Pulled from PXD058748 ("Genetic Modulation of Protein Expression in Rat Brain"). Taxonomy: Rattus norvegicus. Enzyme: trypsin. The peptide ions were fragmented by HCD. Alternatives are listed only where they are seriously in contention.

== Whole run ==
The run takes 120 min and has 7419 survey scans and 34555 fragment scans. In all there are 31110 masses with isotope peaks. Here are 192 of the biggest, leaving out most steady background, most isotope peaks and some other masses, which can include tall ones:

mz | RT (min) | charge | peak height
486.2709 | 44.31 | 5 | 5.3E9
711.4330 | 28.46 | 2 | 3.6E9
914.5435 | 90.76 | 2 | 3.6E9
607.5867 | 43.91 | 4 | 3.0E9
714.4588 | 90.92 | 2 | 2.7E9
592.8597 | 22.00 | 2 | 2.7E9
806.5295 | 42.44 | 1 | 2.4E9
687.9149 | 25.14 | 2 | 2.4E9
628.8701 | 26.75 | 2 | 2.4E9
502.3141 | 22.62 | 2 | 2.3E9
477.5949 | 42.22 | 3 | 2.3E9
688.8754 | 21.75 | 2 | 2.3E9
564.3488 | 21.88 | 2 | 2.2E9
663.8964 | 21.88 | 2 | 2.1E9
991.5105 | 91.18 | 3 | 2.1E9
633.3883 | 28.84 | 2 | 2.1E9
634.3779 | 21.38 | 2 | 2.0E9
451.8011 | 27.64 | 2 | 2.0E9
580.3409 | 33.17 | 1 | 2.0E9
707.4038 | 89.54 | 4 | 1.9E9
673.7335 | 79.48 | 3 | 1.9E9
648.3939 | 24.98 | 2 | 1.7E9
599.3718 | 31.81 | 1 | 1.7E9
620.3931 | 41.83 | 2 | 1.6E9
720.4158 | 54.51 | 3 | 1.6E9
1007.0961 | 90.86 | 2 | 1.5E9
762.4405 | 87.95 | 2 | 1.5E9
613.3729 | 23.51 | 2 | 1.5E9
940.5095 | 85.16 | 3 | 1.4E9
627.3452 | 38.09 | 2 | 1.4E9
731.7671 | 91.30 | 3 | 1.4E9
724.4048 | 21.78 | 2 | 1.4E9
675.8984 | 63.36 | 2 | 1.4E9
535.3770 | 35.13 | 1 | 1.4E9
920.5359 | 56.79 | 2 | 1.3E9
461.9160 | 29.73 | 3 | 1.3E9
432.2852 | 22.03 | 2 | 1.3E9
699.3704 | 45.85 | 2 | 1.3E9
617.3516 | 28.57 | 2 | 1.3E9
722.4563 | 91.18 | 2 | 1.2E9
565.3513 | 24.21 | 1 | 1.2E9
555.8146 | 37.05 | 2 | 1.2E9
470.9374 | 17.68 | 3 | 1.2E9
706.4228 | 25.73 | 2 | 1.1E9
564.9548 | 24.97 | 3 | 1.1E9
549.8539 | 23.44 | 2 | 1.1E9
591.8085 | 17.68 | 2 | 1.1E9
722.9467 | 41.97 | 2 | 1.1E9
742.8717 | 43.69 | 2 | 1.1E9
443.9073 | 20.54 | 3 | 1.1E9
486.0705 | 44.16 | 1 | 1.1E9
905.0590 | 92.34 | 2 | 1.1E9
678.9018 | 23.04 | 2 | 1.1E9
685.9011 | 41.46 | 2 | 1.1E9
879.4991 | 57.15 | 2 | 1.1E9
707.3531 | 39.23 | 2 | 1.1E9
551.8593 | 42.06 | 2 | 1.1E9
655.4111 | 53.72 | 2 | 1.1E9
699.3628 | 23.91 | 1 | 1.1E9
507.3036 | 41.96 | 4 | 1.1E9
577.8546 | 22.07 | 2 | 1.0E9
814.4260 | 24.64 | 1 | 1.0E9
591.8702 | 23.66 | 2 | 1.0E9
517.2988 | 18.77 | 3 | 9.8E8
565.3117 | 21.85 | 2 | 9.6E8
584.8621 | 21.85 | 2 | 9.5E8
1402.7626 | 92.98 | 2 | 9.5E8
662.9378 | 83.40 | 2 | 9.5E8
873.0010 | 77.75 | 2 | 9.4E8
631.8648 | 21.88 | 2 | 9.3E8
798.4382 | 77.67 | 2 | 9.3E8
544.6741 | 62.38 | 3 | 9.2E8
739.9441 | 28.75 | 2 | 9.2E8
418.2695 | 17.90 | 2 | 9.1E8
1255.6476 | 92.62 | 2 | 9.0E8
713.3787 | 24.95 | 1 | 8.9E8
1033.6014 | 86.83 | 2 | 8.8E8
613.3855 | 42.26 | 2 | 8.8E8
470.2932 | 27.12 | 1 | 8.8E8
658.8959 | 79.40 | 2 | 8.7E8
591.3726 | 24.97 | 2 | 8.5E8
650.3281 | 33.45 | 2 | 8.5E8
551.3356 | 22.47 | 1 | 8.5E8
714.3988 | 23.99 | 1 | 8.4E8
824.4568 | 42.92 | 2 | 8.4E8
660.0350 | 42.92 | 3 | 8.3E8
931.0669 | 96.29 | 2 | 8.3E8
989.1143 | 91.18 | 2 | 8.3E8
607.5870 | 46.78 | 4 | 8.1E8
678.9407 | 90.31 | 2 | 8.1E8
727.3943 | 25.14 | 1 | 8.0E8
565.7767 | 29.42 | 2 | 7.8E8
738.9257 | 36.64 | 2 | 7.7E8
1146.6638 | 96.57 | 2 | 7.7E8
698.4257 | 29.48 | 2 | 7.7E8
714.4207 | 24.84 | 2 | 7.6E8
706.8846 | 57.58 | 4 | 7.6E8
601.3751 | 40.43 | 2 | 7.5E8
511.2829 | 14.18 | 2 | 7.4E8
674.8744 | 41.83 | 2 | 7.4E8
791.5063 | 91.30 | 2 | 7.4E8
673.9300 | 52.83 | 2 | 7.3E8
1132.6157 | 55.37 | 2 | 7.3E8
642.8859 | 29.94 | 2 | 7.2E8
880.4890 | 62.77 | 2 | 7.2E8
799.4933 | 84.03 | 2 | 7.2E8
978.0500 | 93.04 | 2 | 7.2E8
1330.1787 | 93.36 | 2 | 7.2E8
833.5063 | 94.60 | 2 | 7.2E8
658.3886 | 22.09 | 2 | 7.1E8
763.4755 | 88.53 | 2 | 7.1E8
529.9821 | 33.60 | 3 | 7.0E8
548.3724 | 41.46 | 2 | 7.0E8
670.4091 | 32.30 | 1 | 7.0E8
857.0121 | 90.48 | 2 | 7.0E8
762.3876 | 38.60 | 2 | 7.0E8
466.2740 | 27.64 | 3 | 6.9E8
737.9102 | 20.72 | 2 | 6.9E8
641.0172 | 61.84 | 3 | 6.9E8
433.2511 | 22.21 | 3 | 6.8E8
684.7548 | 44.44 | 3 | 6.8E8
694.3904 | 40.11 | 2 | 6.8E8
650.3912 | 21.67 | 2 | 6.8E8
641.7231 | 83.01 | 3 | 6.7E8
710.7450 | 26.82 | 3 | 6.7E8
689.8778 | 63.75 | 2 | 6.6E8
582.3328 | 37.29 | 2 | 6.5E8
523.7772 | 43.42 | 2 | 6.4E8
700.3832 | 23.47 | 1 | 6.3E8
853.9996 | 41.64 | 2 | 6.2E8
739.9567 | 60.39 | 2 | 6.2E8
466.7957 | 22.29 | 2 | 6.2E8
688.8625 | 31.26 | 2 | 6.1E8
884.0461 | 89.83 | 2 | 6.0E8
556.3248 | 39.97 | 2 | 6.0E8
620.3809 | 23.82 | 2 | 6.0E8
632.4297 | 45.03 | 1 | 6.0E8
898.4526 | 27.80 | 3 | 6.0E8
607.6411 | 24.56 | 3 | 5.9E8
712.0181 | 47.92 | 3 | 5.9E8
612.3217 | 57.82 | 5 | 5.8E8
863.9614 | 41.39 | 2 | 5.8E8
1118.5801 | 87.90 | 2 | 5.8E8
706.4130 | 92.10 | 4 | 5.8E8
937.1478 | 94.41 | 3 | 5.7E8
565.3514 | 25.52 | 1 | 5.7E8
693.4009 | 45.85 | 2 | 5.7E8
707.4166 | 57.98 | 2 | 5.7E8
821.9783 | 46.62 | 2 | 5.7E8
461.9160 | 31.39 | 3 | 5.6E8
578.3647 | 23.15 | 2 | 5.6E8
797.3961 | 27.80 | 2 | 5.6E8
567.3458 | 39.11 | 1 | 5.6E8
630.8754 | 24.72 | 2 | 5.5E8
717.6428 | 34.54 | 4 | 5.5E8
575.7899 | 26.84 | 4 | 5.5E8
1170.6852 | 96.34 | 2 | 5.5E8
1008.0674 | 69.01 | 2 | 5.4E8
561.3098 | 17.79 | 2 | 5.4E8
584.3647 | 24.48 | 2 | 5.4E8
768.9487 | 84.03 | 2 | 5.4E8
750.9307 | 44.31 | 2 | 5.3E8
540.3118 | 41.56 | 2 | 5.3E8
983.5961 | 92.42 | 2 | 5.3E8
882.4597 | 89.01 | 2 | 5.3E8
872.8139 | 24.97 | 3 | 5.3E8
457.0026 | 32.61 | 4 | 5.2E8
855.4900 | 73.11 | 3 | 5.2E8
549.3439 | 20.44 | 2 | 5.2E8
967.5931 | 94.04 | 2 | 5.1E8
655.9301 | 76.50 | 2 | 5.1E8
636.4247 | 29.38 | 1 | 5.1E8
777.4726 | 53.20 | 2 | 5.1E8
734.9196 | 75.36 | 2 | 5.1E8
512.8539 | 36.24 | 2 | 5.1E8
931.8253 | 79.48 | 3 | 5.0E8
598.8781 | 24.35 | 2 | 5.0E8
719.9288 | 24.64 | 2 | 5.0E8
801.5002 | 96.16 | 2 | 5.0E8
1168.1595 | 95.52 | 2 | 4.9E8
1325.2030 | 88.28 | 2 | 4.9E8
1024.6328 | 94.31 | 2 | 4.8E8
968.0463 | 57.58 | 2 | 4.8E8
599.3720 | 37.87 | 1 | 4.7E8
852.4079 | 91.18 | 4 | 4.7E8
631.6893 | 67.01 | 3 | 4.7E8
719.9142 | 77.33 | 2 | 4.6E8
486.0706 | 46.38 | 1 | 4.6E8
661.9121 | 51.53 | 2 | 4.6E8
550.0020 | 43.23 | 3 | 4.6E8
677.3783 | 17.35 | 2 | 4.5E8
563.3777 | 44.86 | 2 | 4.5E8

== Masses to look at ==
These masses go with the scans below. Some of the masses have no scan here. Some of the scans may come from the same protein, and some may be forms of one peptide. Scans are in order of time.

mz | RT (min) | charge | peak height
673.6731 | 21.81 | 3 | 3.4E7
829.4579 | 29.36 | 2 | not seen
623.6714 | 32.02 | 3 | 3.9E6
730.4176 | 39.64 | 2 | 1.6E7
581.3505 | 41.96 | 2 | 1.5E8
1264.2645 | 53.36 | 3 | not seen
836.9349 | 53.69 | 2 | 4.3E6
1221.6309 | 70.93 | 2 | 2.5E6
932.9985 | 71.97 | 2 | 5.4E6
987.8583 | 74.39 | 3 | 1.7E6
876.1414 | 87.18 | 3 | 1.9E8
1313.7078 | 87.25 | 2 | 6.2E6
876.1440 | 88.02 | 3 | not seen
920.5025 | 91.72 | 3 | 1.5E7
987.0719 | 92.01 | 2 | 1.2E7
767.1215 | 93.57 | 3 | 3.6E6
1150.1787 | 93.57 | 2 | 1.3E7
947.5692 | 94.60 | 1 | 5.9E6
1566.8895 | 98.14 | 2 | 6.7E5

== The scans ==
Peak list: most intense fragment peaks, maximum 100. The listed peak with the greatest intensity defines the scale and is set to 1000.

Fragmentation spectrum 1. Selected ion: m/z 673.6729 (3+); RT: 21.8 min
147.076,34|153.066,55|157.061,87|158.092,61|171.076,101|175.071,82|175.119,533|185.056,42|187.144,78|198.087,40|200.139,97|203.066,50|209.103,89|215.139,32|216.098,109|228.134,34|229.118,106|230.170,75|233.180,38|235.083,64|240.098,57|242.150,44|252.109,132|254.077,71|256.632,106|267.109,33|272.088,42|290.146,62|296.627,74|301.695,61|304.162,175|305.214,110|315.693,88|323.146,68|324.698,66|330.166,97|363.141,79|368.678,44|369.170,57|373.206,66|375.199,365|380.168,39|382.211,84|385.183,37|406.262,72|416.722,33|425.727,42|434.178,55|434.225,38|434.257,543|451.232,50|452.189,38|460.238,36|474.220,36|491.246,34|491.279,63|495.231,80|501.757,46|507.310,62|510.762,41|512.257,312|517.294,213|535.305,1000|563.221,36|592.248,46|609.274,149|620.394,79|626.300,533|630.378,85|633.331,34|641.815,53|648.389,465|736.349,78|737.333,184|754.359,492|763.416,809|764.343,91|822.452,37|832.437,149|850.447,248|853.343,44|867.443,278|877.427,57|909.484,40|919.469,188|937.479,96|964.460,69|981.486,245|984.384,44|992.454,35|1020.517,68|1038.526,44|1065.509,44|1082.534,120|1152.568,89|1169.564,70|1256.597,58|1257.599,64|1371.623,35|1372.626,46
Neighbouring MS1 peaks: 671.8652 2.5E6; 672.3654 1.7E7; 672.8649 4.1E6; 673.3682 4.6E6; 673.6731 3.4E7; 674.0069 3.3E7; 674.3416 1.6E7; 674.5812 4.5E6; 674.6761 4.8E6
Matched peaks: [(175.119, "y1 +R"), (304.162, "y2 +E"), (375.199, "y3 +A"), (512.257, "y4 +H"), (256.632, "y4++"), (626.300, "y5 +N"), (754.359, "y6 +Q"), (867.443, "y7 +L"), (434.225, "y7++"), (981.486, "y8 +N"), (491.246, "y8++"), (1082.534, "y9 +T"), (1169.564, "y10 +S"), (1256.597, "y11 +S"), (1371.623, "y12 +D"), (434.257, "b1 +(+304.21)-E"), (535.305, "b2 +T"), (648.389, "b3 +L"), (763.416, "b4 +D"), (850.447, "b5 +S"), (937.479, "b6 +S"), (1038.526, "b7 +T"), (1152.568, "b8 +N"), (158.092, "y1-NH3"), (495.231, "y4-NH3"), (609.274, "y5-NH3"), (736.349, "y6-H2O"), (737.333, "y6-NH3"), (368.678, "y6-H2O++"), (369.170, "y6-NH3++"), (964.460, "y8-NH3"), (1065.509, "y9-NH3"), (517.294, "b2-H2O"), (630.378, "b3-H2O"), (832.437, "b5-H2O"), (919.469, "b6-H2O"), (1020.517, "b7-H2O"), (406.262, "a1"), (507.310, "a2"), (620.394, "a3"), (822.452, "a5"), (909.484, "a6"), (147.076, "internal SS-CO"), (157.061, "internal SS-H2O"), (175.071, "internal SS"), (185.056, "internal DS-H2O"), (187.144, "internal TL-CO"), (198.087, "internal TN-H2O"), (200.139, "internal NL-CO"), (203.066, "internal DS"), (209.103, "internal HA"), (215.139, "internal TL"), (216.098, "internal TN"), (228.134, "internal NL"), (229.118, "internal LD"), (242.150, "internal LQ"), (252.109, "internal NH"), (323.146, "internal NHA"), (330.166, "internal TLD"), (380.168, "internal QNH"), (452.189, "internal NHAE"), (305.214, "intact tag"), (1257.599, "y11 isotope"), (1372.626, "y12 isotope")]
Leading candidate: (+304.21)-ETLDSSTNLQNHAER 0.99
Protein: E3 ubiquitin-protein ligase Praja-2 (Pja2, Q63364)

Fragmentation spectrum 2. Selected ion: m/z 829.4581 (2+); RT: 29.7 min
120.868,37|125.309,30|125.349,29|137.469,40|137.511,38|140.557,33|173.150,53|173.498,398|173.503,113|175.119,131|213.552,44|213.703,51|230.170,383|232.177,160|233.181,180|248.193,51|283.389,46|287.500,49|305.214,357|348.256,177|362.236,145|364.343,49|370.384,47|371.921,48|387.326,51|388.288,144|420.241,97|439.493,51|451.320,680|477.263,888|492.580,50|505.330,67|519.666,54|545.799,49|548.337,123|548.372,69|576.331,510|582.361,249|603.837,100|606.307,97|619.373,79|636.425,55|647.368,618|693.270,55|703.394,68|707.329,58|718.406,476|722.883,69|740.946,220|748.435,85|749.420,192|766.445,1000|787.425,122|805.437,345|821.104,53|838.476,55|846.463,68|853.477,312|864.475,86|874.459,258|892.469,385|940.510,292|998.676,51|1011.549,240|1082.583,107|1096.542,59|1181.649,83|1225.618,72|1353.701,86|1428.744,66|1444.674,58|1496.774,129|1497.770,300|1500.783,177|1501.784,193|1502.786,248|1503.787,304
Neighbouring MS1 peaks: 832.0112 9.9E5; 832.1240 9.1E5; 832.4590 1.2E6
Matched peaks: [(451.320, "y1 +K(+304.21)"), (582.361, "y2 +M"), (766.445, "y4 +PS"), (853.477, "y5 +S"), (940.510, "y6 +S"), (1011.549, "y7 +A"), (1082.583, "y8 +A"), (1181.649, "y9 +V"), (362.236, "b1 +(+304.21)-G"), (477.263, "b2 +D"), (576.331, "b3 +V"), (647.368, "b4 +A"), (718.406, "b5 +A"), (805.437, "b6 +S"), (892.469, "b7 +S"), (748.435, "y4-H2O"), (749.420, "y4-NH3"), (787.425, "b6-H2O"), (874.459, "b7-H2O"), (548.337, "a3"), (619.373, "a4"), (864.475, "a7"), (305.214, "intact tag")]
Leading candidate: (+304.21)-GDVAASSPSMK(+304.21) 0.99
Protein: AHNAK nucleoprotein (Ahnak, A0ABK0LFP9)

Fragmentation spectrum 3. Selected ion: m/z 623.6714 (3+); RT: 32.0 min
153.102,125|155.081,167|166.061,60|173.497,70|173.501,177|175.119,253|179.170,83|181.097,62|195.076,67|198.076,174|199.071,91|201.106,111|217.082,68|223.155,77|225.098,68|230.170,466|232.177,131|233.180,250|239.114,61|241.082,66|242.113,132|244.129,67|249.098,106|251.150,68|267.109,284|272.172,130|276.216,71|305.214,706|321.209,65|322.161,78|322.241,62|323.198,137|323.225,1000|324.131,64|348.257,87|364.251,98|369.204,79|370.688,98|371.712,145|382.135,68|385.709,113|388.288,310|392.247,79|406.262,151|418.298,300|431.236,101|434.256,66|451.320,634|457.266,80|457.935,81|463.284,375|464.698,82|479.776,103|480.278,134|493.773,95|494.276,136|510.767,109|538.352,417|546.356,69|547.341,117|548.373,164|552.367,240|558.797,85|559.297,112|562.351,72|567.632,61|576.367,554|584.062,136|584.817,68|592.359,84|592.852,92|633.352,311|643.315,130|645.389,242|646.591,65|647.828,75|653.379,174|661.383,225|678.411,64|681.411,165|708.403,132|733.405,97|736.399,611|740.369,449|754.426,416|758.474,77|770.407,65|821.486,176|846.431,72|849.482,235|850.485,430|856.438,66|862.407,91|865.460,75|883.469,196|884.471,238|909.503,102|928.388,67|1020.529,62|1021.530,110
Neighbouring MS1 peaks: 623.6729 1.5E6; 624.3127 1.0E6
Matched peaks: [(451.320, "y1 +K(+304.21)"), (538.352, "y2 +S"), (653.379, "y3 +D"), (754.426, "y4 +T"), (883.469, "y5 +E"), (1020.529, "y6 +H"), (510.767, "y6++"), (406.262, "b1 +(+304.21)-T"), (463.284, "b2 +G"), (576.367, "b3 +I"), (736.399, "b4 +C(+57.02)"), (849.482, "b5 +I"), (493.773, "b6++ +H"), (369.204, "y4-NH3++"), (865.460, "y5-H2O"), (558.797, "y7-NH3++"), (548.373, "a3"), (708.403, "a4"), (821.486, "a5"), (305.214, "intact tag"), (559.297, "y7-NH3++ isotope")]
Leading candidate: (+304.21)-TGIC(+57.02)IHETDSK(+304.21) 0.99
Protein: Unk zinc finger (Unk, D3ZV40)

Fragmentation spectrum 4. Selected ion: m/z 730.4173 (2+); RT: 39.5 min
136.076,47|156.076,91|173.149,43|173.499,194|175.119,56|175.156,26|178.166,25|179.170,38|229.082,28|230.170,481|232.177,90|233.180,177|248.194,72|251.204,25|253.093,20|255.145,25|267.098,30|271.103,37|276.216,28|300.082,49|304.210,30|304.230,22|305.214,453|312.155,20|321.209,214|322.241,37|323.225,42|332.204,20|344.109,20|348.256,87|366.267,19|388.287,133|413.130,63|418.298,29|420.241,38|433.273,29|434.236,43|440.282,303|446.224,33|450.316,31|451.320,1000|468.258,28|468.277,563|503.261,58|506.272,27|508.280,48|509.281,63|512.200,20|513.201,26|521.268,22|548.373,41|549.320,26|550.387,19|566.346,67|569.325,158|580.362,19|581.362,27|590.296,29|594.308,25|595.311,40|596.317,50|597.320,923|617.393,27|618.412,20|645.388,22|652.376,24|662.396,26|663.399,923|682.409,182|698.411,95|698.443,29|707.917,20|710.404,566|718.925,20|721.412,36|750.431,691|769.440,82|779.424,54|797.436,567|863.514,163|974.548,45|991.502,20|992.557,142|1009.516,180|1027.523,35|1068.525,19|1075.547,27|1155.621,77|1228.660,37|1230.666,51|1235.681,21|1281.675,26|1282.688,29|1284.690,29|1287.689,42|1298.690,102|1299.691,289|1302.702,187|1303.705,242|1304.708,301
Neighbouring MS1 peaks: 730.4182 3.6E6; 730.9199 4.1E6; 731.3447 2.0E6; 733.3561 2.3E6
Matched peaks: [(451.320, "y1 +K(+304.21)"), (566.346, "y2 +D"), (663.399, "y3 +P"), (750.431, "y4 +S"), (863.514, "y5 +I"), (992.557, "y6 +E"), (468.277, "b1 +(+304.21)-Y"), (597.320, "b2 +E"), (710.404, "b3 +I"), (797.436, "b4 +S"), (1009.516, "b6 +PD"), (549.320, "y2-NH3"), (645.388, "y3-H2O"), (974.548, "y6-H2O"), (779.424, "b4-H2O"), (991.502, "b6-H2O"), (440.282, "a1"), (569.325, "a2"), (682.409, "a3"), (769.440, "a4"), (721.412, "precursor-H2O++"), (136.076, "imm. Y"), (305.214, "intact tag")]
Leading candidate: (+304.21)-YEISPDK(+304.21) 0.99
Protein: A-type potassium channel modulatory protein DPP6 (Dpp6, P46101)

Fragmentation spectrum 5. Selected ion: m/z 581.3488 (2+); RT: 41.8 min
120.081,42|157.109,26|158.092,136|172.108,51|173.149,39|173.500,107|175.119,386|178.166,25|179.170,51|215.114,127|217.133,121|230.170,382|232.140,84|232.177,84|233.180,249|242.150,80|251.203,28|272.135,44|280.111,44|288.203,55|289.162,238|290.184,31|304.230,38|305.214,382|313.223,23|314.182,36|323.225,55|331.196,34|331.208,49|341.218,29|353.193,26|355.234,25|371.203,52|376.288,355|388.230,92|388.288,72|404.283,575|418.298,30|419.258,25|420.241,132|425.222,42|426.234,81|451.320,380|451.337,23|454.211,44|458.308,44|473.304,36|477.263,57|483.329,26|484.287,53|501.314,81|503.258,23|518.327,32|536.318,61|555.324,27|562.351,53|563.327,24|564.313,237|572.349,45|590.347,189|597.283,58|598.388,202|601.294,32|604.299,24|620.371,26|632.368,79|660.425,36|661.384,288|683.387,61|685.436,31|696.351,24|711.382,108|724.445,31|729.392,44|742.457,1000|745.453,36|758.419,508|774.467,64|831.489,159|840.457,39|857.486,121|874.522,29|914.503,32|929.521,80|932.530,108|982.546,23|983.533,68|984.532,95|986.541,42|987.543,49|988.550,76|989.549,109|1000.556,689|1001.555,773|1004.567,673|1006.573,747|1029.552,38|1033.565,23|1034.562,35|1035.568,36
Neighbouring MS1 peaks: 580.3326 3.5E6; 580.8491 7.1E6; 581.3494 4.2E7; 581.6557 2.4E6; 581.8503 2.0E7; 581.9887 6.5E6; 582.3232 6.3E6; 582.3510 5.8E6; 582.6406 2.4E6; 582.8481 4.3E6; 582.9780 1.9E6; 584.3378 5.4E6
Matched peaks: [(175.119, "y1 +R"), (232.140, "y2 +G"), (331.208, "y3 +V"), (388.230, "y4 +G"), (501.314, "y5 +L"), (572.349, "y6 +A"), (685.436, "y7 +L"), (742.457, "y8 +G"), (420.241, "b1 +(+304.21)-D"), (477.263, "b2 +G"), (590.347, "b3 +L"), (661.384, "b4 +A"), (774.467, "b5 +L"), (831.489, "b6 +G"), (157.109, "y1-H2O"), (158.092, "y1-NH3"), (215.114, "y2-NH3"), (314.182, "y3-NH3"), (371.203, "y4-NH3"), (484.287, "y5-NH3"), (555.324, "y6-NH3"), (562.351, "a3"), (242.150, "internal GLA"), (341.218, "internal ALGV"), (355.234, "internal GLAL"), (305.214, "intact tag")]
Leading candidate: (+304.21)-DGLALGVGR 0.99
Protein: Kirre like nephrin family adhesion molecule 3 (Kirrel3, A0A8I5ZQV3)

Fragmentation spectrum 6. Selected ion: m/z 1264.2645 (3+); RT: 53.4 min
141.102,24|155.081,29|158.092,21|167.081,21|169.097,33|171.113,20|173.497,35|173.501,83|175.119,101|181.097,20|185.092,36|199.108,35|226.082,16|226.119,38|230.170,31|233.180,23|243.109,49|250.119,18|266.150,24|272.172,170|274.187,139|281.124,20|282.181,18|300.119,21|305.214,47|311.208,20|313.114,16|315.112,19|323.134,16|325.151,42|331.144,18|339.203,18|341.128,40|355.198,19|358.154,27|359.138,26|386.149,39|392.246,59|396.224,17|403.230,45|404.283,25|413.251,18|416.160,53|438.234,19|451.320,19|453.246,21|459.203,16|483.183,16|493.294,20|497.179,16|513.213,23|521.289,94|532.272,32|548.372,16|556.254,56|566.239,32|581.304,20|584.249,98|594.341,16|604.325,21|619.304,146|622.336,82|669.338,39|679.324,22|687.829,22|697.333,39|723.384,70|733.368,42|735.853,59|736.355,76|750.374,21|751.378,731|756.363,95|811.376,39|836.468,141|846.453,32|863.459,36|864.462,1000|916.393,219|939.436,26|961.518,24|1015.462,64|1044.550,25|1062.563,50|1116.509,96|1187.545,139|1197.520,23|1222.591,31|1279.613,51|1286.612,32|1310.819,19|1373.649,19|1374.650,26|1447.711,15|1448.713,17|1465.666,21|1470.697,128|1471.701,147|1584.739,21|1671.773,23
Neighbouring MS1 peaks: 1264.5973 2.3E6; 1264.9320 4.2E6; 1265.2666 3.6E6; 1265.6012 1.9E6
Matched peaks: [(175.119, "y1 +R"), (274.187, "y2 +V"), (403.230, "y3 +E"), (532.272, "y4 +E"), (619.304, "y5 +S"), (756.363, "y6 +H"), (916.393, "y7 +C(+57.02)"), (1015.462, "y8 +V"), (1116.509, "y9 +T"), (1187.545, "y10 +A"), (1286.612, "y11 +V"), (1373.649, "y12 +S"), (1470.697, "y13 +P"), (735.853, "y13++"), (1584.739, "y14 +N"), (1671.773, "y15 +S"), (392.246, "b1 +(+304.21)-S"), (521.289, "b2 +E"), (622.336, "b3 +T"), (751.378, "b4 +E"), (864.462, "b5 +I"), (961.518, "b6 +P"), (1062.563, "b7 +T"), (1222.591, "b8 +C(+57.02)"), (1279.613, "b9 +G"), (1447.711, "b11 +PA"), (158.092, "y1-NH3"), (604.325, "b3-H2O"), (733.368, "b4-H2O"), (846.453, "b5-H2O"), (1044.550, "b7-H2O"), (493.294, "a2"), (594.341, "a3"), (723.384, "a4"), (836.468, "a5"), (141.102, "internal PA-CO"), (155.081, "internal GP"), (167.081, "internal PS-H2O"), (169.097, "internal PA"), (171.113, "internal VA"), (181.097, "internal PT-H2O"), (185.092, "internal PS"), (199.108, "internal PT"), (226.119, "internal GPA"), (243.109, "internal NQ"), (282.181, "internal PAL"), (315.112, "internal C(+57.02)GP"), (339.203, "internal GPAL"), (341.128, "internal PTC(+57.02)-H2O"), (355.198, "internal PSVA"), (359.138, "internal PTC(+57.02)"), (386.149, "internal C(+57.02)GPA"), (396.224, "internal PALN"), (416.160, "internal PTC(+57.02)G"), (483.183, "internal HSEE"), (513.213, "internal PTC(+57.02)GP"), (584.249, "internal PTC(+57.02)GPA"), (305.214, "intact tag"), (736.355, "y13++ isotope"), (1374.650, "y12 isotope"), (1448.713, "b11 isotope"), (1471.701, "y13 isotope")]
Leading candidate: (+304.21)-SETEIPTC(+57.02)GPALNQSTESNPSVATVC(+57.02)HSEEVR 0.99
Protein: E3 ubiquitin-protein ligase Praja-2 (Pja2, Q63364)

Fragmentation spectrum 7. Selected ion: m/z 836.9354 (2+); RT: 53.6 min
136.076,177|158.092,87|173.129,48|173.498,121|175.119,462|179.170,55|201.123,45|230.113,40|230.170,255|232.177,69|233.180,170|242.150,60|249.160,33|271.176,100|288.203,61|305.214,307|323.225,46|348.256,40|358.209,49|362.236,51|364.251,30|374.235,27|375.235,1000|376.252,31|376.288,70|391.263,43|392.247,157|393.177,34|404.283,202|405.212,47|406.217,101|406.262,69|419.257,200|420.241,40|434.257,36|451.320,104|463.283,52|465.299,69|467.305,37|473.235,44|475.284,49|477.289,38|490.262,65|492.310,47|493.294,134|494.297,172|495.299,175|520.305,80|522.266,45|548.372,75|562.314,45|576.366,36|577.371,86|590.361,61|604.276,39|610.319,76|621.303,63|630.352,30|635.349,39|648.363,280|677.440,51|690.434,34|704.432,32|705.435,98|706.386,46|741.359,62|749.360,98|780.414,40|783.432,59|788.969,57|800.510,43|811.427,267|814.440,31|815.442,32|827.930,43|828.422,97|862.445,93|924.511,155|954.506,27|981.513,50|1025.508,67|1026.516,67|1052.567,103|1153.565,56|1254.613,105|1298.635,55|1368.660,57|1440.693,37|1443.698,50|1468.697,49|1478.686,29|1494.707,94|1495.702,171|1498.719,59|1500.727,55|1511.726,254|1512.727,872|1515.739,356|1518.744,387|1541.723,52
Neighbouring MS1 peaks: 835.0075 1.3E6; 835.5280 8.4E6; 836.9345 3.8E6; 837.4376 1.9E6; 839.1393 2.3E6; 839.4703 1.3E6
Matched peaks: [(175.119, "y1 +R"), (288.203, "y2 +L"), (375.235, "y3 +S"), (490.262, "y4 +D"), (621.303, "y5 +M"), (749.360, "y6 +Q"), (862.445, "y7 +L"), (1025.508, "y8 +Y"), (1153.565, "y9 +Q"), (1254.613, "y10 +T"), (419.257, "b1 +(+304.21)-N"), (520.305, "b2 +T"), (648.363, "b3 +Q"), (811.427, "b4 +Y"), (924.511, "b5 +L"), (1052.567, "b6 +Q"), (1298.635, "b8 +MD"), (158.092, "y1-NH3"), (271.176, "y2-NH3"), (358.209, "y3-NH3"), (473.235, "y4-NH3"), (604.276, "y5-NH3"), (630.352, "b3-H2O"), (391.263, "a1"), (492.310, "a2"), (783.432, "a4"), (827.930, "precursor-H2O++"), (828.422, "precursor-NH3++"), (393.177, "internal TQY"), (405.212, "internal QYL"), (136.076, "imm. Y"), (305.214, "intact tag"), (1026.516, "y8 isotope")]
Leading candidate: (+304.21)-NTQYLQMDSLR 0.99
Protein: RCG58847 (rCG_58847, A6KUT5)

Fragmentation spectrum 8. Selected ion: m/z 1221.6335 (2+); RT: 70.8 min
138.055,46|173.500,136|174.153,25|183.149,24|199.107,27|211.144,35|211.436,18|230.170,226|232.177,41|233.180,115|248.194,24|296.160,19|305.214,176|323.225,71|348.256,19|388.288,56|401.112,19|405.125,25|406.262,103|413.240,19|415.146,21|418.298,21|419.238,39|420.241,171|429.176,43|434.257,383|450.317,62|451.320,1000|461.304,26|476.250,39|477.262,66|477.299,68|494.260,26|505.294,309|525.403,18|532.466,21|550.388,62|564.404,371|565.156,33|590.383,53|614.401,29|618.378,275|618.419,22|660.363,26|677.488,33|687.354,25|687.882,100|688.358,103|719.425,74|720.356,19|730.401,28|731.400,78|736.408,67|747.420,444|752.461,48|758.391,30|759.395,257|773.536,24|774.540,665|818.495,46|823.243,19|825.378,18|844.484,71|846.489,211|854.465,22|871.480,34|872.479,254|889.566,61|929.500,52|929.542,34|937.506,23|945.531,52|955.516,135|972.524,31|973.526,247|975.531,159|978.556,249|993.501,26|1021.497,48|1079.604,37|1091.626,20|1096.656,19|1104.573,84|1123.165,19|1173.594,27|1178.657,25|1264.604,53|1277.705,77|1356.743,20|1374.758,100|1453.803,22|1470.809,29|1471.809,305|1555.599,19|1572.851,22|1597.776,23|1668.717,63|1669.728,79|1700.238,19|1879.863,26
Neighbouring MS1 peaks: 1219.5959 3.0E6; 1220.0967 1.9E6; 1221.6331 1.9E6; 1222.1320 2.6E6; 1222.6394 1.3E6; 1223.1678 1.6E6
Matched peaks: [(451.320, "y1 +K(+304.21)"), (564.404, "y2 +I"), (677.488, "y3 +I"), (774.540, "y4 +P"), (889.566, "y5 +D"), (1091.626, "y7 +SD"), (1178.657, "y8 +S"), (434.257, "b1 +(+304.21)-E"), (505.294, "b2 +A"), (618.378, "b3 +L"), (747.420, "b4 +E"), (846.489, "b5 +V"), (975.531, "b6 +E"), (1104.573, "b7 +E"), (1264.604, "b8 +C(+57.02)"), (1668.717, "b12"), (406.262, "a1"), (477.299, "a2"), (590.383, "a3"), (719.425, "a4"), (818.495, "a5"), (183.149, "internal PI-CO"), (211.144, "internal PI"), (405.125, "internal SSDD"), (413.240, "internal ALEV"), (415.146, "internal SDDP"), (305.214, "intact tag"), (1669.728, "b12 isotope")]
Leading candidate: (+304.21)-EALEVEEC(+57.02)SSDDPIIK(+304.21) 0.99
Protein: E3 ubiquitin-protein ligase Praja-2 (Pja2, Q63364)

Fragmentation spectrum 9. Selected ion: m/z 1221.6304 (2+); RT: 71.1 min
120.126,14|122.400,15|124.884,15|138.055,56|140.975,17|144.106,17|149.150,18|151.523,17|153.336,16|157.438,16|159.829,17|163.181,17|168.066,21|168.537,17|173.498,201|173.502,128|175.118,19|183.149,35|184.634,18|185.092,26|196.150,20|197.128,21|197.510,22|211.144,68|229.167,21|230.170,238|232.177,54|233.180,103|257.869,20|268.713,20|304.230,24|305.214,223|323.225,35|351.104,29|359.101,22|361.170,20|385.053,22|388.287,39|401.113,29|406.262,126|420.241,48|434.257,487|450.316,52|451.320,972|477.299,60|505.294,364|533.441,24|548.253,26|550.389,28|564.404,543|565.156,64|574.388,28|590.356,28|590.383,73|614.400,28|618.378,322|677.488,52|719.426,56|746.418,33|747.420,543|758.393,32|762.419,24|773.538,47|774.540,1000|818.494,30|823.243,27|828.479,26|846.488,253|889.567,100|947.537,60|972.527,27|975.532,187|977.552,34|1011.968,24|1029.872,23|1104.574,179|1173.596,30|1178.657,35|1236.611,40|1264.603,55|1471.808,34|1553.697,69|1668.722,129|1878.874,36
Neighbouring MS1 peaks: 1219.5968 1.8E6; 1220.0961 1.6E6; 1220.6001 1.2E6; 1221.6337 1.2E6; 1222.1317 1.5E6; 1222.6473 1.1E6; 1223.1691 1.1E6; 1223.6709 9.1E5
The same precursor as scan 8 and at about the same time. Recurring here: scan 8's b8, b12, y1, y2, y3, y4, y5 and y8.
Matched peaks: [(451.320, "y1 +K(+304.21)"), (564.404, "y2 +I"), (677.488, "y3 +I"), (774.540, "y4 +P"), (889.567, "y5 +D"), (1178.657, "y8 +SSD"), (434.257, "b1 +(+304.21)-E"), (505.294, "b2 +A"), (618.378, "b3 +L"), (747.420, "b4 +E"), (846.488, "b5 +V"), (975.532, "b6 +E"), (1104.574, "b7 +E"), (1264.603, "b8 +C(+57.02)"), (1553.697, "b11 +SSD"), (1668.722, "b12 +D"), (1878.874, "b14 +PI"), (828.479, "b5-H2O"), (406.262, "a1"), (477.299, "a2"), (590.383, "a3"), (719.426, "a4"), (818.494, "a5"), (947.537, "a6"), (1236.611, "a8"), (183.149, "internal PI-CO"), (211.144, "internal PI"), (305.214, "intact tag")]
Leading candidate: (+304.21)-EALEVEEC(+57.02)SSDDPIIK(+304.21) 0.99
Protein: E3 ubiquitin-protein ligase Praja-2 (Pja2, Q63364)

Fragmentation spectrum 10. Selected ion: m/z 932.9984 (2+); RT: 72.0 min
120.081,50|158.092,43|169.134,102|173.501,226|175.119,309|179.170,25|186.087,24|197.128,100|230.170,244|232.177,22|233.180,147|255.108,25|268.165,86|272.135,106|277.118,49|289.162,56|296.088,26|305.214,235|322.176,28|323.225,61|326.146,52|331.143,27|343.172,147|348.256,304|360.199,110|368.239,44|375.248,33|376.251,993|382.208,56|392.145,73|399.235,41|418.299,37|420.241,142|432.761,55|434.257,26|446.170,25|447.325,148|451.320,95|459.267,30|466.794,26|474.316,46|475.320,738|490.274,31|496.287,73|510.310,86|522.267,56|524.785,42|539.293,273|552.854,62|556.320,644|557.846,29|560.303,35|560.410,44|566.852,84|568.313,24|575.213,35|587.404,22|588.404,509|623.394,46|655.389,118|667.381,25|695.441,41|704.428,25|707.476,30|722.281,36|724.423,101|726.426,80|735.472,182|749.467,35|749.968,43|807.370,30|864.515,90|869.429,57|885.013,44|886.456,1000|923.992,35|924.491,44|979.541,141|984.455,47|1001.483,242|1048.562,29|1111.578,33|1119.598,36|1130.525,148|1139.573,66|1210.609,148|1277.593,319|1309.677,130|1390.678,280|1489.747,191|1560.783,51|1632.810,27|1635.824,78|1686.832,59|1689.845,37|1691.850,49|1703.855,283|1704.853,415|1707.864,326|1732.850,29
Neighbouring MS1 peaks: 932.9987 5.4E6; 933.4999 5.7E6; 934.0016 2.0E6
Matched peaks: [(175.119, "y1 +R"), (289.162, "y2 +N"), (360.199, "y3 +A"), (459.267, "y4 +V"), (556.320, "y5 +P"), (655.389, "y6 +V"), (726.426, "y7 +A"), (886.456, "y8 +C(+57.02)"), (1001.483, "y9 +D"), (1130.525, "y10 +E"), (1277.593, "y11 +F"), (1390.678, "y12 +I"), (1489.747, "y13 +V"), (376.251, "b1 +(+304.21)-A"), (475.320, "b2 +V"), (588.404, "b3 +I"), (735.472, "b4 +F"), (864.515, "b5 +E"), (979.541, "b6 +D"), (1139.573, "b7 +C(+57.02)"), (1210.609, "b8 +A"), (1309.677, "b9 +V"), (158.092, "y1-NH3"), (272.135, "y2-NH3"), (343.172, "y3-NH3"), (539.293, "y5-NH3"), (869.429, "y8-NH3"), (984.455, "y9-NH3"), (348.256, "a1"), (447.325, "a2"), (560.410, "a3"), (707.476, "a4"), (1111.578, "a7"), (923.992, "precursor-H2O++"), (924.491, "precursor-NH3++"), (169.134, "internal VP-CO"), (186.087, "internal AN"), (197.128, "internal VP"), (268.165, "internal AVP"), (277.118, "internal FE"), (331.143, "internal C(+57.02)AV"), (382.208, "internal PVAN"), (392.145, "internal FED"), (446.170, "internal DC(+57.02)AV"), (120.081, "imm. F"), (305.214, "intact tag")]
Leading candidate: (+304.21)-AVIFEDC(+57.02)AVPVANR 0.99
Protein: Isobutyryl-CoA dehydrogenase, mitochondrial (Acad8, A0A8I5ZQL5)

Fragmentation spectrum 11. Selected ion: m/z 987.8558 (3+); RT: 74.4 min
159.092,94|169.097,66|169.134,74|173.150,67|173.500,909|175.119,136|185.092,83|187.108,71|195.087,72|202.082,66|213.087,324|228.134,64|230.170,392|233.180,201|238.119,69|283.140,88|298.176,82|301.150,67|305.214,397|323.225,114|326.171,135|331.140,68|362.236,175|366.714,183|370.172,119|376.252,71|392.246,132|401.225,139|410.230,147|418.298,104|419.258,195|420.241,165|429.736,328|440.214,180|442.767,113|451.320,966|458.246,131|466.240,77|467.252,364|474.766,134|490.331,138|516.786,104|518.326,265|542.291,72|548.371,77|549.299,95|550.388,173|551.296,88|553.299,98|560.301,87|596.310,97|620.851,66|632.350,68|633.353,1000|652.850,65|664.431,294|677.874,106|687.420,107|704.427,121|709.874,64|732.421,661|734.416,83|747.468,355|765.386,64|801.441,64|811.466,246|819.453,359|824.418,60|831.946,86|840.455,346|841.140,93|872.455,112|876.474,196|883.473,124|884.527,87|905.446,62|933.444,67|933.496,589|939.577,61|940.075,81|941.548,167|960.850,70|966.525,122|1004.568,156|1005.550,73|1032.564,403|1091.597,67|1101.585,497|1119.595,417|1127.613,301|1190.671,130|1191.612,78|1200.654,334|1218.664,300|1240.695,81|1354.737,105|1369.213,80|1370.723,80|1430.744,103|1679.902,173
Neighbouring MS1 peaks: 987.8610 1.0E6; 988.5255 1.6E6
Matched peaks: [(451.320, "y1 +K(+304.21)"), (550.388, "y2 +V"), (664.431, "y3 +N"), (811.466, "y4 +M(+15.99)"), (474.766, "y5++ +H"), (1005.550, "y6 +G"), (1191.612, "y8 +GE"), (596.310, "y8++"), (652.850, "y9++ +L"), (709.874, "y10++ +N"), (872.455, "y13++ +PDI"), (362.236, "b1 +(+304.21)-G"), (419.258, "b2 +G"), (518.326, "b3 +V"), (633.353, "b4 +D"), (732.421, "b5 +V"), (819.453, "b6 +S"), (876.474, "b7 +G"), (933.496, "b8 +G"), (1032.564, "b9 +V"), (1119.595, "b10 +S"), (1218.664, "b11 +V"), (1430.744, "b13 +PD"), (747.468, "y4-CH4SO"), (884.527, "y5-CH4SO"), (442.767, "y5-CH4SO++"), (941.548, "y6-CH4SO"), (1127.613, "y8-CH4SO"), (1240.695, "y9-CH4SO"), (620.851, "y9-CH4SO++"), (1354.737, "y10-CH4SO"), (677.874, "y10-CH4SO++"), (1679.902, "y13-CH4SO"), (840.455, "y13-CH4SO++"), (801.441, "b6-H2O"), (1101.585, "b10-H2O"), (1200.654, "b11-H2O"), (490.331, "a3"), (704.427, "a5"), (1004.568, "a9"), (1091.597, "a10"), (1190.671, "a11"), (966.525, "precursor-CH4SO+++"), (169.097, "internal VS-H2O"), (185.092, "internal PD-CO"), (187.108, "internal VS"), (195.087, "internal GH"), (202.082, "internal SGG"), (213.087, "internal PD"), (228.134, "internal IN"), (301.150, "internal VSGG"), (326.171, "internal PDI"), (440.214, "internal PDIN"), (553.299, "internal PDINL"), (305.214, "intact tag")]
Leading candidate: (+304.21)-GGVDVSGGVSVPDINLGEGHM(+15.99)NVK(+304.21) 0.99
Protein: AHNAK nucleoprotein (Ahnak, A0ABK0LFP9)

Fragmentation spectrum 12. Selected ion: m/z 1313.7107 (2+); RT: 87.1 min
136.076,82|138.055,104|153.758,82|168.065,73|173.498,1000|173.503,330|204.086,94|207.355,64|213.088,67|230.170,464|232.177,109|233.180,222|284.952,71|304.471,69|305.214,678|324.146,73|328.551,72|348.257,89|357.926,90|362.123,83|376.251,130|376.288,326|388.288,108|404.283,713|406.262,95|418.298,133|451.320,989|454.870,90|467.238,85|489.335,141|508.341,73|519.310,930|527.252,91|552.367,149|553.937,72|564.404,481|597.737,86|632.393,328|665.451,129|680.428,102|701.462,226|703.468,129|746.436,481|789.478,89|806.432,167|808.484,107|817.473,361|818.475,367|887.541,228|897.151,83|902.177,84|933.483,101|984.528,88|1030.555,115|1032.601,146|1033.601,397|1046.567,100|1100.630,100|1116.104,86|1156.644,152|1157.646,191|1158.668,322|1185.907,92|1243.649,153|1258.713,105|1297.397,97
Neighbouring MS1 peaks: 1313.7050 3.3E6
Matched peaks: [(451.320, "y1 +K(+304.21)"), (564.404, "y2 +L"), (701.462, "y3 +H"), (887.541, "y4 +W"), (1156.644, "y7 +GPD"), (404.283, "b1 +(+304.21)-V"), (519.310, "b2 +D"), (632.393, "b3 +I"), (746.436, "b4 +N"), (817.473, "b5 +A"), (1243.649, "b9"), (376.288, "a1"), (789.478, "a5"), (305.214, "intact tag"), (818.475, "b5 isotope"), (1157.646, "y7 isotope")]
Leading candidate: (+304.21)-VDINAPDVDVQGPDWHLK(+304.21) 0.99
Protein: AHNAK nucleoprotein (Ahnak, A0ABK0LFP9)

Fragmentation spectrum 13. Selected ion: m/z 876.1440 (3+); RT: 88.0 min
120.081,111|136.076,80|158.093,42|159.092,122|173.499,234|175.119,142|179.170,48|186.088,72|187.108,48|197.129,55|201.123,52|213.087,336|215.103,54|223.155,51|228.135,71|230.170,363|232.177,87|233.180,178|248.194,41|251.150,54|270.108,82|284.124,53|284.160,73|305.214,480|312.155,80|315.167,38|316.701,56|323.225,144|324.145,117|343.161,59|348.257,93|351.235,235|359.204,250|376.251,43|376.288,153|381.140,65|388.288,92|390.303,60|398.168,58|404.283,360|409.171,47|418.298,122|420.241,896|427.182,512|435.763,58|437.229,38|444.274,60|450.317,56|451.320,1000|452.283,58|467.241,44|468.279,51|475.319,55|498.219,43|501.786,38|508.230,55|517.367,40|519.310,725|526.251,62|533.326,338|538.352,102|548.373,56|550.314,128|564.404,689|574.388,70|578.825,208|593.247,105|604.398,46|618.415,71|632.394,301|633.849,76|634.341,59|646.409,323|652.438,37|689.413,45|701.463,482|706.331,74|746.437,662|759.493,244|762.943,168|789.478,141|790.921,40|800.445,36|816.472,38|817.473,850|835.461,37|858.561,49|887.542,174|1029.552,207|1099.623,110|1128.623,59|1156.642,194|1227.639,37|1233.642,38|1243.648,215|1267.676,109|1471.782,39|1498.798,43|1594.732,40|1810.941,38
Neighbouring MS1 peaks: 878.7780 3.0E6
The same neutral mass as scan 12, at another charge. Shared peaks include that scan's b4, b5, b9, y1, y2, y3, y4 and y7.
Matched peaks: [(451.320, "y1 +K(+304.21)"), (564.404, "y2 +L"), (701.463, "y3 +H"), (351.235, "y3++"), (887.542, "y4 +W"), (444.274, "y4++"), (501.786, "y5++ +D"), (1099.623, "y6 +P"), (550.314, "y6++"), (1156.642, "y7 +G"), (578.825, "y7++"), (1498.798, "y10 +DVQ"), (404.283, "b1 +(+304.21)-V"), (519.310, "b2 +D"), (632.394, "b3 +I"), (746.437, "b4 +N"), (817.473, "b5 +A"), (1029.552, "b7 +PD"), (1128.623, "b8 +V"), (1243.648, "b9 +D"), (435.763, "y4-NH3++"), (1267.676, "y8-NH3"), (633.849, "y8-H2O++"), (634.341, "y8-NH3++"), (790.921, "y11-NH3++"), (800.445, "b5-NH3"), (376.288, "a1"), (604.398, "a3"), (789.478, "a5"), (158.093, "internal NA-CO"), (186.088, "internal NA"), (187.108, "internal DV-CO"), (213.087, "internal PD"), (215.103, "internal DV"), (223.155, "internal HL-CO"), (228.135, "internal IN"), (251.150, "internal HL"), (270.108, "internal GPD"), (284.124, "internal APD"), (312.155, "internal PDV"), (324.145, "internal WH"), (343.161, "internal DIN"), (398.168, "internal NAPD"), (427.182, "internal PDVD"), (437.229, "internal WHL"), (526.251, "internal PDVDV"), (159.092, "imm. W"), (305.214, "intact tag")]
Leading candidate: (+304.21)-VDINAPDVDVQGPDWHLK(+304.21) 0.99
Protein: AHNAK nucleoprotein (Ahnak, A0ABK0LFP9)

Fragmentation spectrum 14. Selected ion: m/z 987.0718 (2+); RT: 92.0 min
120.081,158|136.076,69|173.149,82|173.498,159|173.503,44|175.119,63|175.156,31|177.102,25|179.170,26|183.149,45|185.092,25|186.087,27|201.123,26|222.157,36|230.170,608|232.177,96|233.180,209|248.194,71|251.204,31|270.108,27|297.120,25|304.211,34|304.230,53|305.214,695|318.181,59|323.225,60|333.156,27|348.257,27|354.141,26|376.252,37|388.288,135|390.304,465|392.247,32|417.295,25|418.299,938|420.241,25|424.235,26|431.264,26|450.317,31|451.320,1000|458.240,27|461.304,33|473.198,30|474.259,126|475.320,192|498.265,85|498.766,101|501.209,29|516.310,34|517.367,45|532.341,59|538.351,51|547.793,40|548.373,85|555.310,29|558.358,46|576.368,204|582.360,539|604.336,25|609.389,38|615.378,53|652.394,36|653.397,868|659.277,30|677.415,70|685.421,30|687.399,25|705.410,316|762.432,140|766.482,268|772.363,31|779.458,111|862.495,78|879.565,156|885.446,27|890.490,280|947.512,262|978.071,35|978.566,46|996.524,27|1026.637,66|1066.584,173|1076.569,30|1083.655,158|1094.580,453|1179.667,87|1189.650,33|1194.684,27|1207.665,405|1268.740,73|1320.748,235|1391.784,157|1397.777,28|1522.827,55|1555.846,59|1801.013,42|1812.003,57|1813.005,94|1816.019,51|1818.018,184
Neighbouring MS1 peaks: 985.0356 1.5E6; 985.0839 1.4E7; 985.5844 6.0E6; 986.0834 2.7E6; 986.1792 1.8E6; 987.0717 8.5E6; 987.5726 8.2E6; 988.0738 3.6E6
Matched peaks: [(451.320, "y1 +K(+304.21)"), (582.360, "y2 +M"), (653.397, "y3 +A"), (766.482, "y4 +I"), (879.565, "y5 +L"), (1026.637, "y6 +F"), (1083.655, "y7 +G"), (1268.740, "y9 +GQ"), (1397.777, "y10 +E"), (1555.846, "y12 +GT"), (418.299, "b1 +(+304.21)-I"), (475.320, "b2 +G"), (576.368, "b3 +T"), (705.410, "b4 +E"), (762.432, "b5 +G"), (890.490, "b6 +Q"), (947.512, "b7 +G"), (1094.580, "b8 +F"), (1207.665, "b9 +L"), (1320.748, "b10 +I"), (1391.784, "b11 +A"), (1522.827, "b12 +M"), (1194.684, "y8-NH3"), (558.358, "b3-H2O"), (687.399, "b4-H2O"), (1076.569, "b8-H2O"), (1189.650, "b9-H2O"), (390.304, "a1"), (548.373, "a3"), (677.415, "a4"), (862.495, "a6"), (1066.584, "a8"), (1179.667, "a9"), (978.071, "precursor-H2O++"), (978.566, "precursor-NH3++"), (186.087, "internal GQ"), (318.181, "internal GFL"), (333.156, "internal QGF"), (431.264, "internal GFLI"), (120.081, "imm. F"), (305.214, "intact tag")]
Leading candidate: (+304.21)-IGTEGQGFLIAMK(+304.21) 0.99
Protein: Isobutyryl-CoA dehydrogenase, mitochondrial (Acad8, A0A8I5ZQL5)

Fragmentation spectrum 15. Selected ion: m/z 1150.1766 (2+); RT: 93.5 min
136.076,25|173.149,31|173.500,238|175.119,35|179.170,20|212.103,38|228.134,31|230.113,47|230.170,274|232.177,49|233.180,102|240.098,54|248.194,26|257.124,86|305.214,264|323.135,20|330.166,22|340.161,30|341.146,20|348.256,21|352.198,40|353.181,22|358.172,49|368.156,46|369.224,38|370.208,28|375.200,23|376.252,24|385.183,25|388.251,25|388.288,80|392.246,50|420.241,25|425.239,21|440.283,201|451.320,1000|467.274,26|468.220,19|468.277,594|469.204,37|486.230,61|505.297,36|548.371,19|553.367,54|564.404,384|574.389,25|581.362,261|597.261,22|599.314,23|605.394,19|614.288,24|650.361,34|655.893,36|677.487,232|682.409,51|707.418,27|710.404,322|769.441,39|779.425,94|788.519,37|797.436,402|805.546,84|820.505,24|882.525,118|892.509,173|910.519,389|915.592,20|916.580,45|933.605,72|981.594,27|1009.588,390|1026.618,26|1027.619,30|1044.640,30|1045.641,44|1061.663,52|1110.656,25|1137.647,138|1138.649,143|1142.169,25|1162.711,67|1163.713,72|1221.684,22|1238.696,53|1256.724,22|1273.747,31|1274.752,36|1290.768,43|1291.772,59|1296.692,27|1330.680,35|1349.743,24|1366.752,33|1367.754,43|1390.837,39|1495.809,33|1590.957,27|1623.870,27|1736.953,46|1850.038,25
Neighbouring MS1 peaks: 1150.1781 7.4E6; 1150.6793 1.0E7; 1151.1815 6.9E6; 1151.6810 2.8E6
Matched peaks: [(451.320, "y1 +K(+304.21)"), (564.404, "y2 +I"), (677.487, "y3 +L"), (805.546, "y4 +Q"), (933.605, "y5 +Q"), (1061.663, "y6 +Q"), (1162.711, "y7 +T"), (1290.768, "y8 +Q"), (468.277, "b1 +(+304.21)-Y"), (581.362, "b2 +L"), (710.404, "b3 +E"), (797.436, "b4 +S"), (910.519, "b5 +L"), (1009.588, "b6 +V"), (1137.647, "b7 +Q"), (1238.696, "b8 +T"), (1366.752, "b9 +Q"), (788.519, "y4-NH3"), (916.580, "y5-NH3"), (1044.640, "y6-NH3"), (1273.747, "y8-NH3"), (779.425, "b4-H2O"), (892.509, "b5-H2O"), (440.283, "a1"), (553.367, "a2"), (682.409, "a3"), (769.441, "a4"), (882.525, "a5"), (981.594, "a6"), (212.103, "internal QT-H2O"), (228.134, "internal VQ"), (230.113, "internal QT"), (257.124, "internal QQ"), (330.166, "internal LES"), (340.161, "internal QTQ-H2O"), (358.172, "internal QTQ"), (370.208, "internal QQL"), (385.183, "internal QQQ"), (486.230, "internal QTQQ"), (136.076, "imm. Y"), (305.214, "intact tag"), (1138.649, "b7 isotope"), (1163.713, "y7 isotope"), (1274.752, "y8-NH3 isotope"), (1291.772, "y8 isotope"), (1367.754, "b9 isotope")]
Leading candidate: (+304.21)-YLESLVQTQQQLIK(+304.21) 0.99
Protein: Sorting nexin-2 (Snx2, F7ENB2)

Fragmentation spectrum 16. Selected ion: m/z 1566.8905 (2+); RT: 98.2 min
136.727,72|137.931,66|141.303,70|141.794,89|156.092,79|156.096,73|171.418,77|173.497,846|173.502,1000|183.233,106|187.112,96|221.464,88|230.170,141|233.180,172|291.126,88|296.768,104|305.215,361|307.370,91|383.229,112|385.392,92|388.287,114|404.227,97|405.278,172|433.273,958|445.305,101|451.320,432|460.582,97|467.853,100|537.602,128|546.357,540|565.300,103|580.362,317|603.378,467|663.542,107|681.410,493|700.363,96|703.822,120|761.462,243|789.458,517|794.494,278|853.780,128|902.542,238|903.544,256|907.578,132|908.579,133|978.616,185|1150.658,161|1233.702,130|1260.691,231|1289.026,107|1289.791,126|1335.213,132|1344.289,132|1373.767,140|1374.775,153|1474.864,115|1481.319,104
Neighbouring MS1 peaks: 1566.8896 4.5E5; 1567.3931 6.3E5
Matched peaks: [(451.320, "y1 +K(+304.21)"), (580.362, "y2 +E"), (681.410, "y3 +T"), (794.494, "y4 +L"), (907.578, "y5 +L"), (978.616, "y6 +A"), (1289.791, "y9 +PTL"), (433.273, "b1 +(+304.21)-Q"), (546.357, "b2 +I"), (603.378, "b3 +G"), (789.458, "b4 +W"), (902.542, "b5 +L"), (1260.691, "b8 +TEQ"), (1373.767, "b9 +L"), (405.278, "a1"), (761.462, "a4"), (383.229, "internal APTL"), (305.215, "intact tag"), (903.544, "b5 isotope"), (908.579, "y5 isotope"), (1374.775, "b9 isotope")]
Leading candidate: (+304.21)-QIGWLTEQLPSGGTAPTLALLTEK(+304.21) 0.99
Protein: Alpha-1-syntrophin (Snta1, A0A8J8Y1B9)

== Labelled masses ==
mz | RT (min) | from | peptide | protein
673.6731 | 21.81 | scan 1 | (+304.21)-ETLDSSTNLQNHAER | Pja2
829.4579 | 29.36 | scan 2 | (+304.21)-GDVAASSPSMK(+304.21) | Ahnak
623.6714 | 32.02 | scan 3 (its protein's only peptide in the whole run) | (+304.21)-TGIC(+57.02)IHETDSK(+304.21) | Unk (rests on one peptide)
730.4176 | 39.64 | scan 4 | (+304.21)-YEISPDK(+304.21) | Dpp6
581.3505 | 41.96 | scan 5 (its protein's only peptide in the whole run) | (+304.21)-DGLALGVGR | Kirrel3 (rests on one peptide)
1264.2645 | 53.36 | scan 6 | (+304.21)-SETEIPTC(+57.02)GPALNQSTESNPSVATVC(+57.02)HSEEVR | Pja2
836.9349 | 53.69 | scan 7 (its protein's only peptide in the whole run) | (+304.21)-NTQYLQMDSLR | RCG58847 (A6KUT5) (rests on one peptide)
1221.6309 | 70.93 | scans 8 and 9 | (+304.21)-EALEVEEC(+57.02)SSDDPIIK(+304.21) | Pja2
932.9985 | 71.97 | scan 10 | (+304.21)-AVIFEDC(+57.02)AVPVANR | Acad8
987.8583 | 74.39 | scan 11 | (+304.21)-GGVDVSGGVSVPDINLGEGHM(+15.99)NVK(+304.21) | Ahnak
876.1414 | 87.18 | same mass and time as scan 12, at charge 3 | (+304.21)-VDINAPDVDVQGPDWHLK(+304.21) | Ahnak
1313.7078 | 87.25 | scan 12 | (+304.21)-VDINAPDVDVQGPDWHLK(+304.21) | Ahnak
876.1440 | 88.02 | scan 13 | (+304.21)-VDINAPDVDVQGPDWHLK(+304.21) | Ahnak
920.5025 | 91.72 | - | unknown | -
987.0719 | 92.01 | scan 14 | (+304.21)-IGTEGQGFLIAMK(+304.21) | Acad8
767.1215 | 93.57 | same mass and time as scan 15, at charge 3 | (+304.21)-YLESLVQTQQQLIK(+304.21) | Snx2
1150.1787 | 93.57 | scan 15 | (+304.21)-YLESLVQTQQQLIK(+304.21) | Snx2
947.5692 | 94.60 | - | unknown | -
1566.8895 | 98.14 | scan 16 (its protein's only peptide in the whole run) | (+304.21)-QIGWLTEQLPSGGTAPTLALLTEK(+304.21) | Snta1 (rests on one peptide)

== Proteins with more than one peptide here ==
- Scans 1, 6, 8 and 9: 3 peptides of E3 ubiquitin-protein ligase Praja-2 (Pja2, Q63364). These scans cover residues 98-144 and 345-360 of its 707 residues.
- Scans 2, 11, 12 and 13: 3 peptides of AHNAK nucleoprotein (Ahnak, A0ABK0LFP9). These scans cover residues 1515-1532, 5115-5125 and 5363-5386 of its 5678 residues.
- Scans 10 and 14: 2 peptides of Isobutyryl-CoA dehydrogenase, mitochondrial (Acad8, A0A8I5ZQL5). These scans cover residues 243-269 of its 413 residues.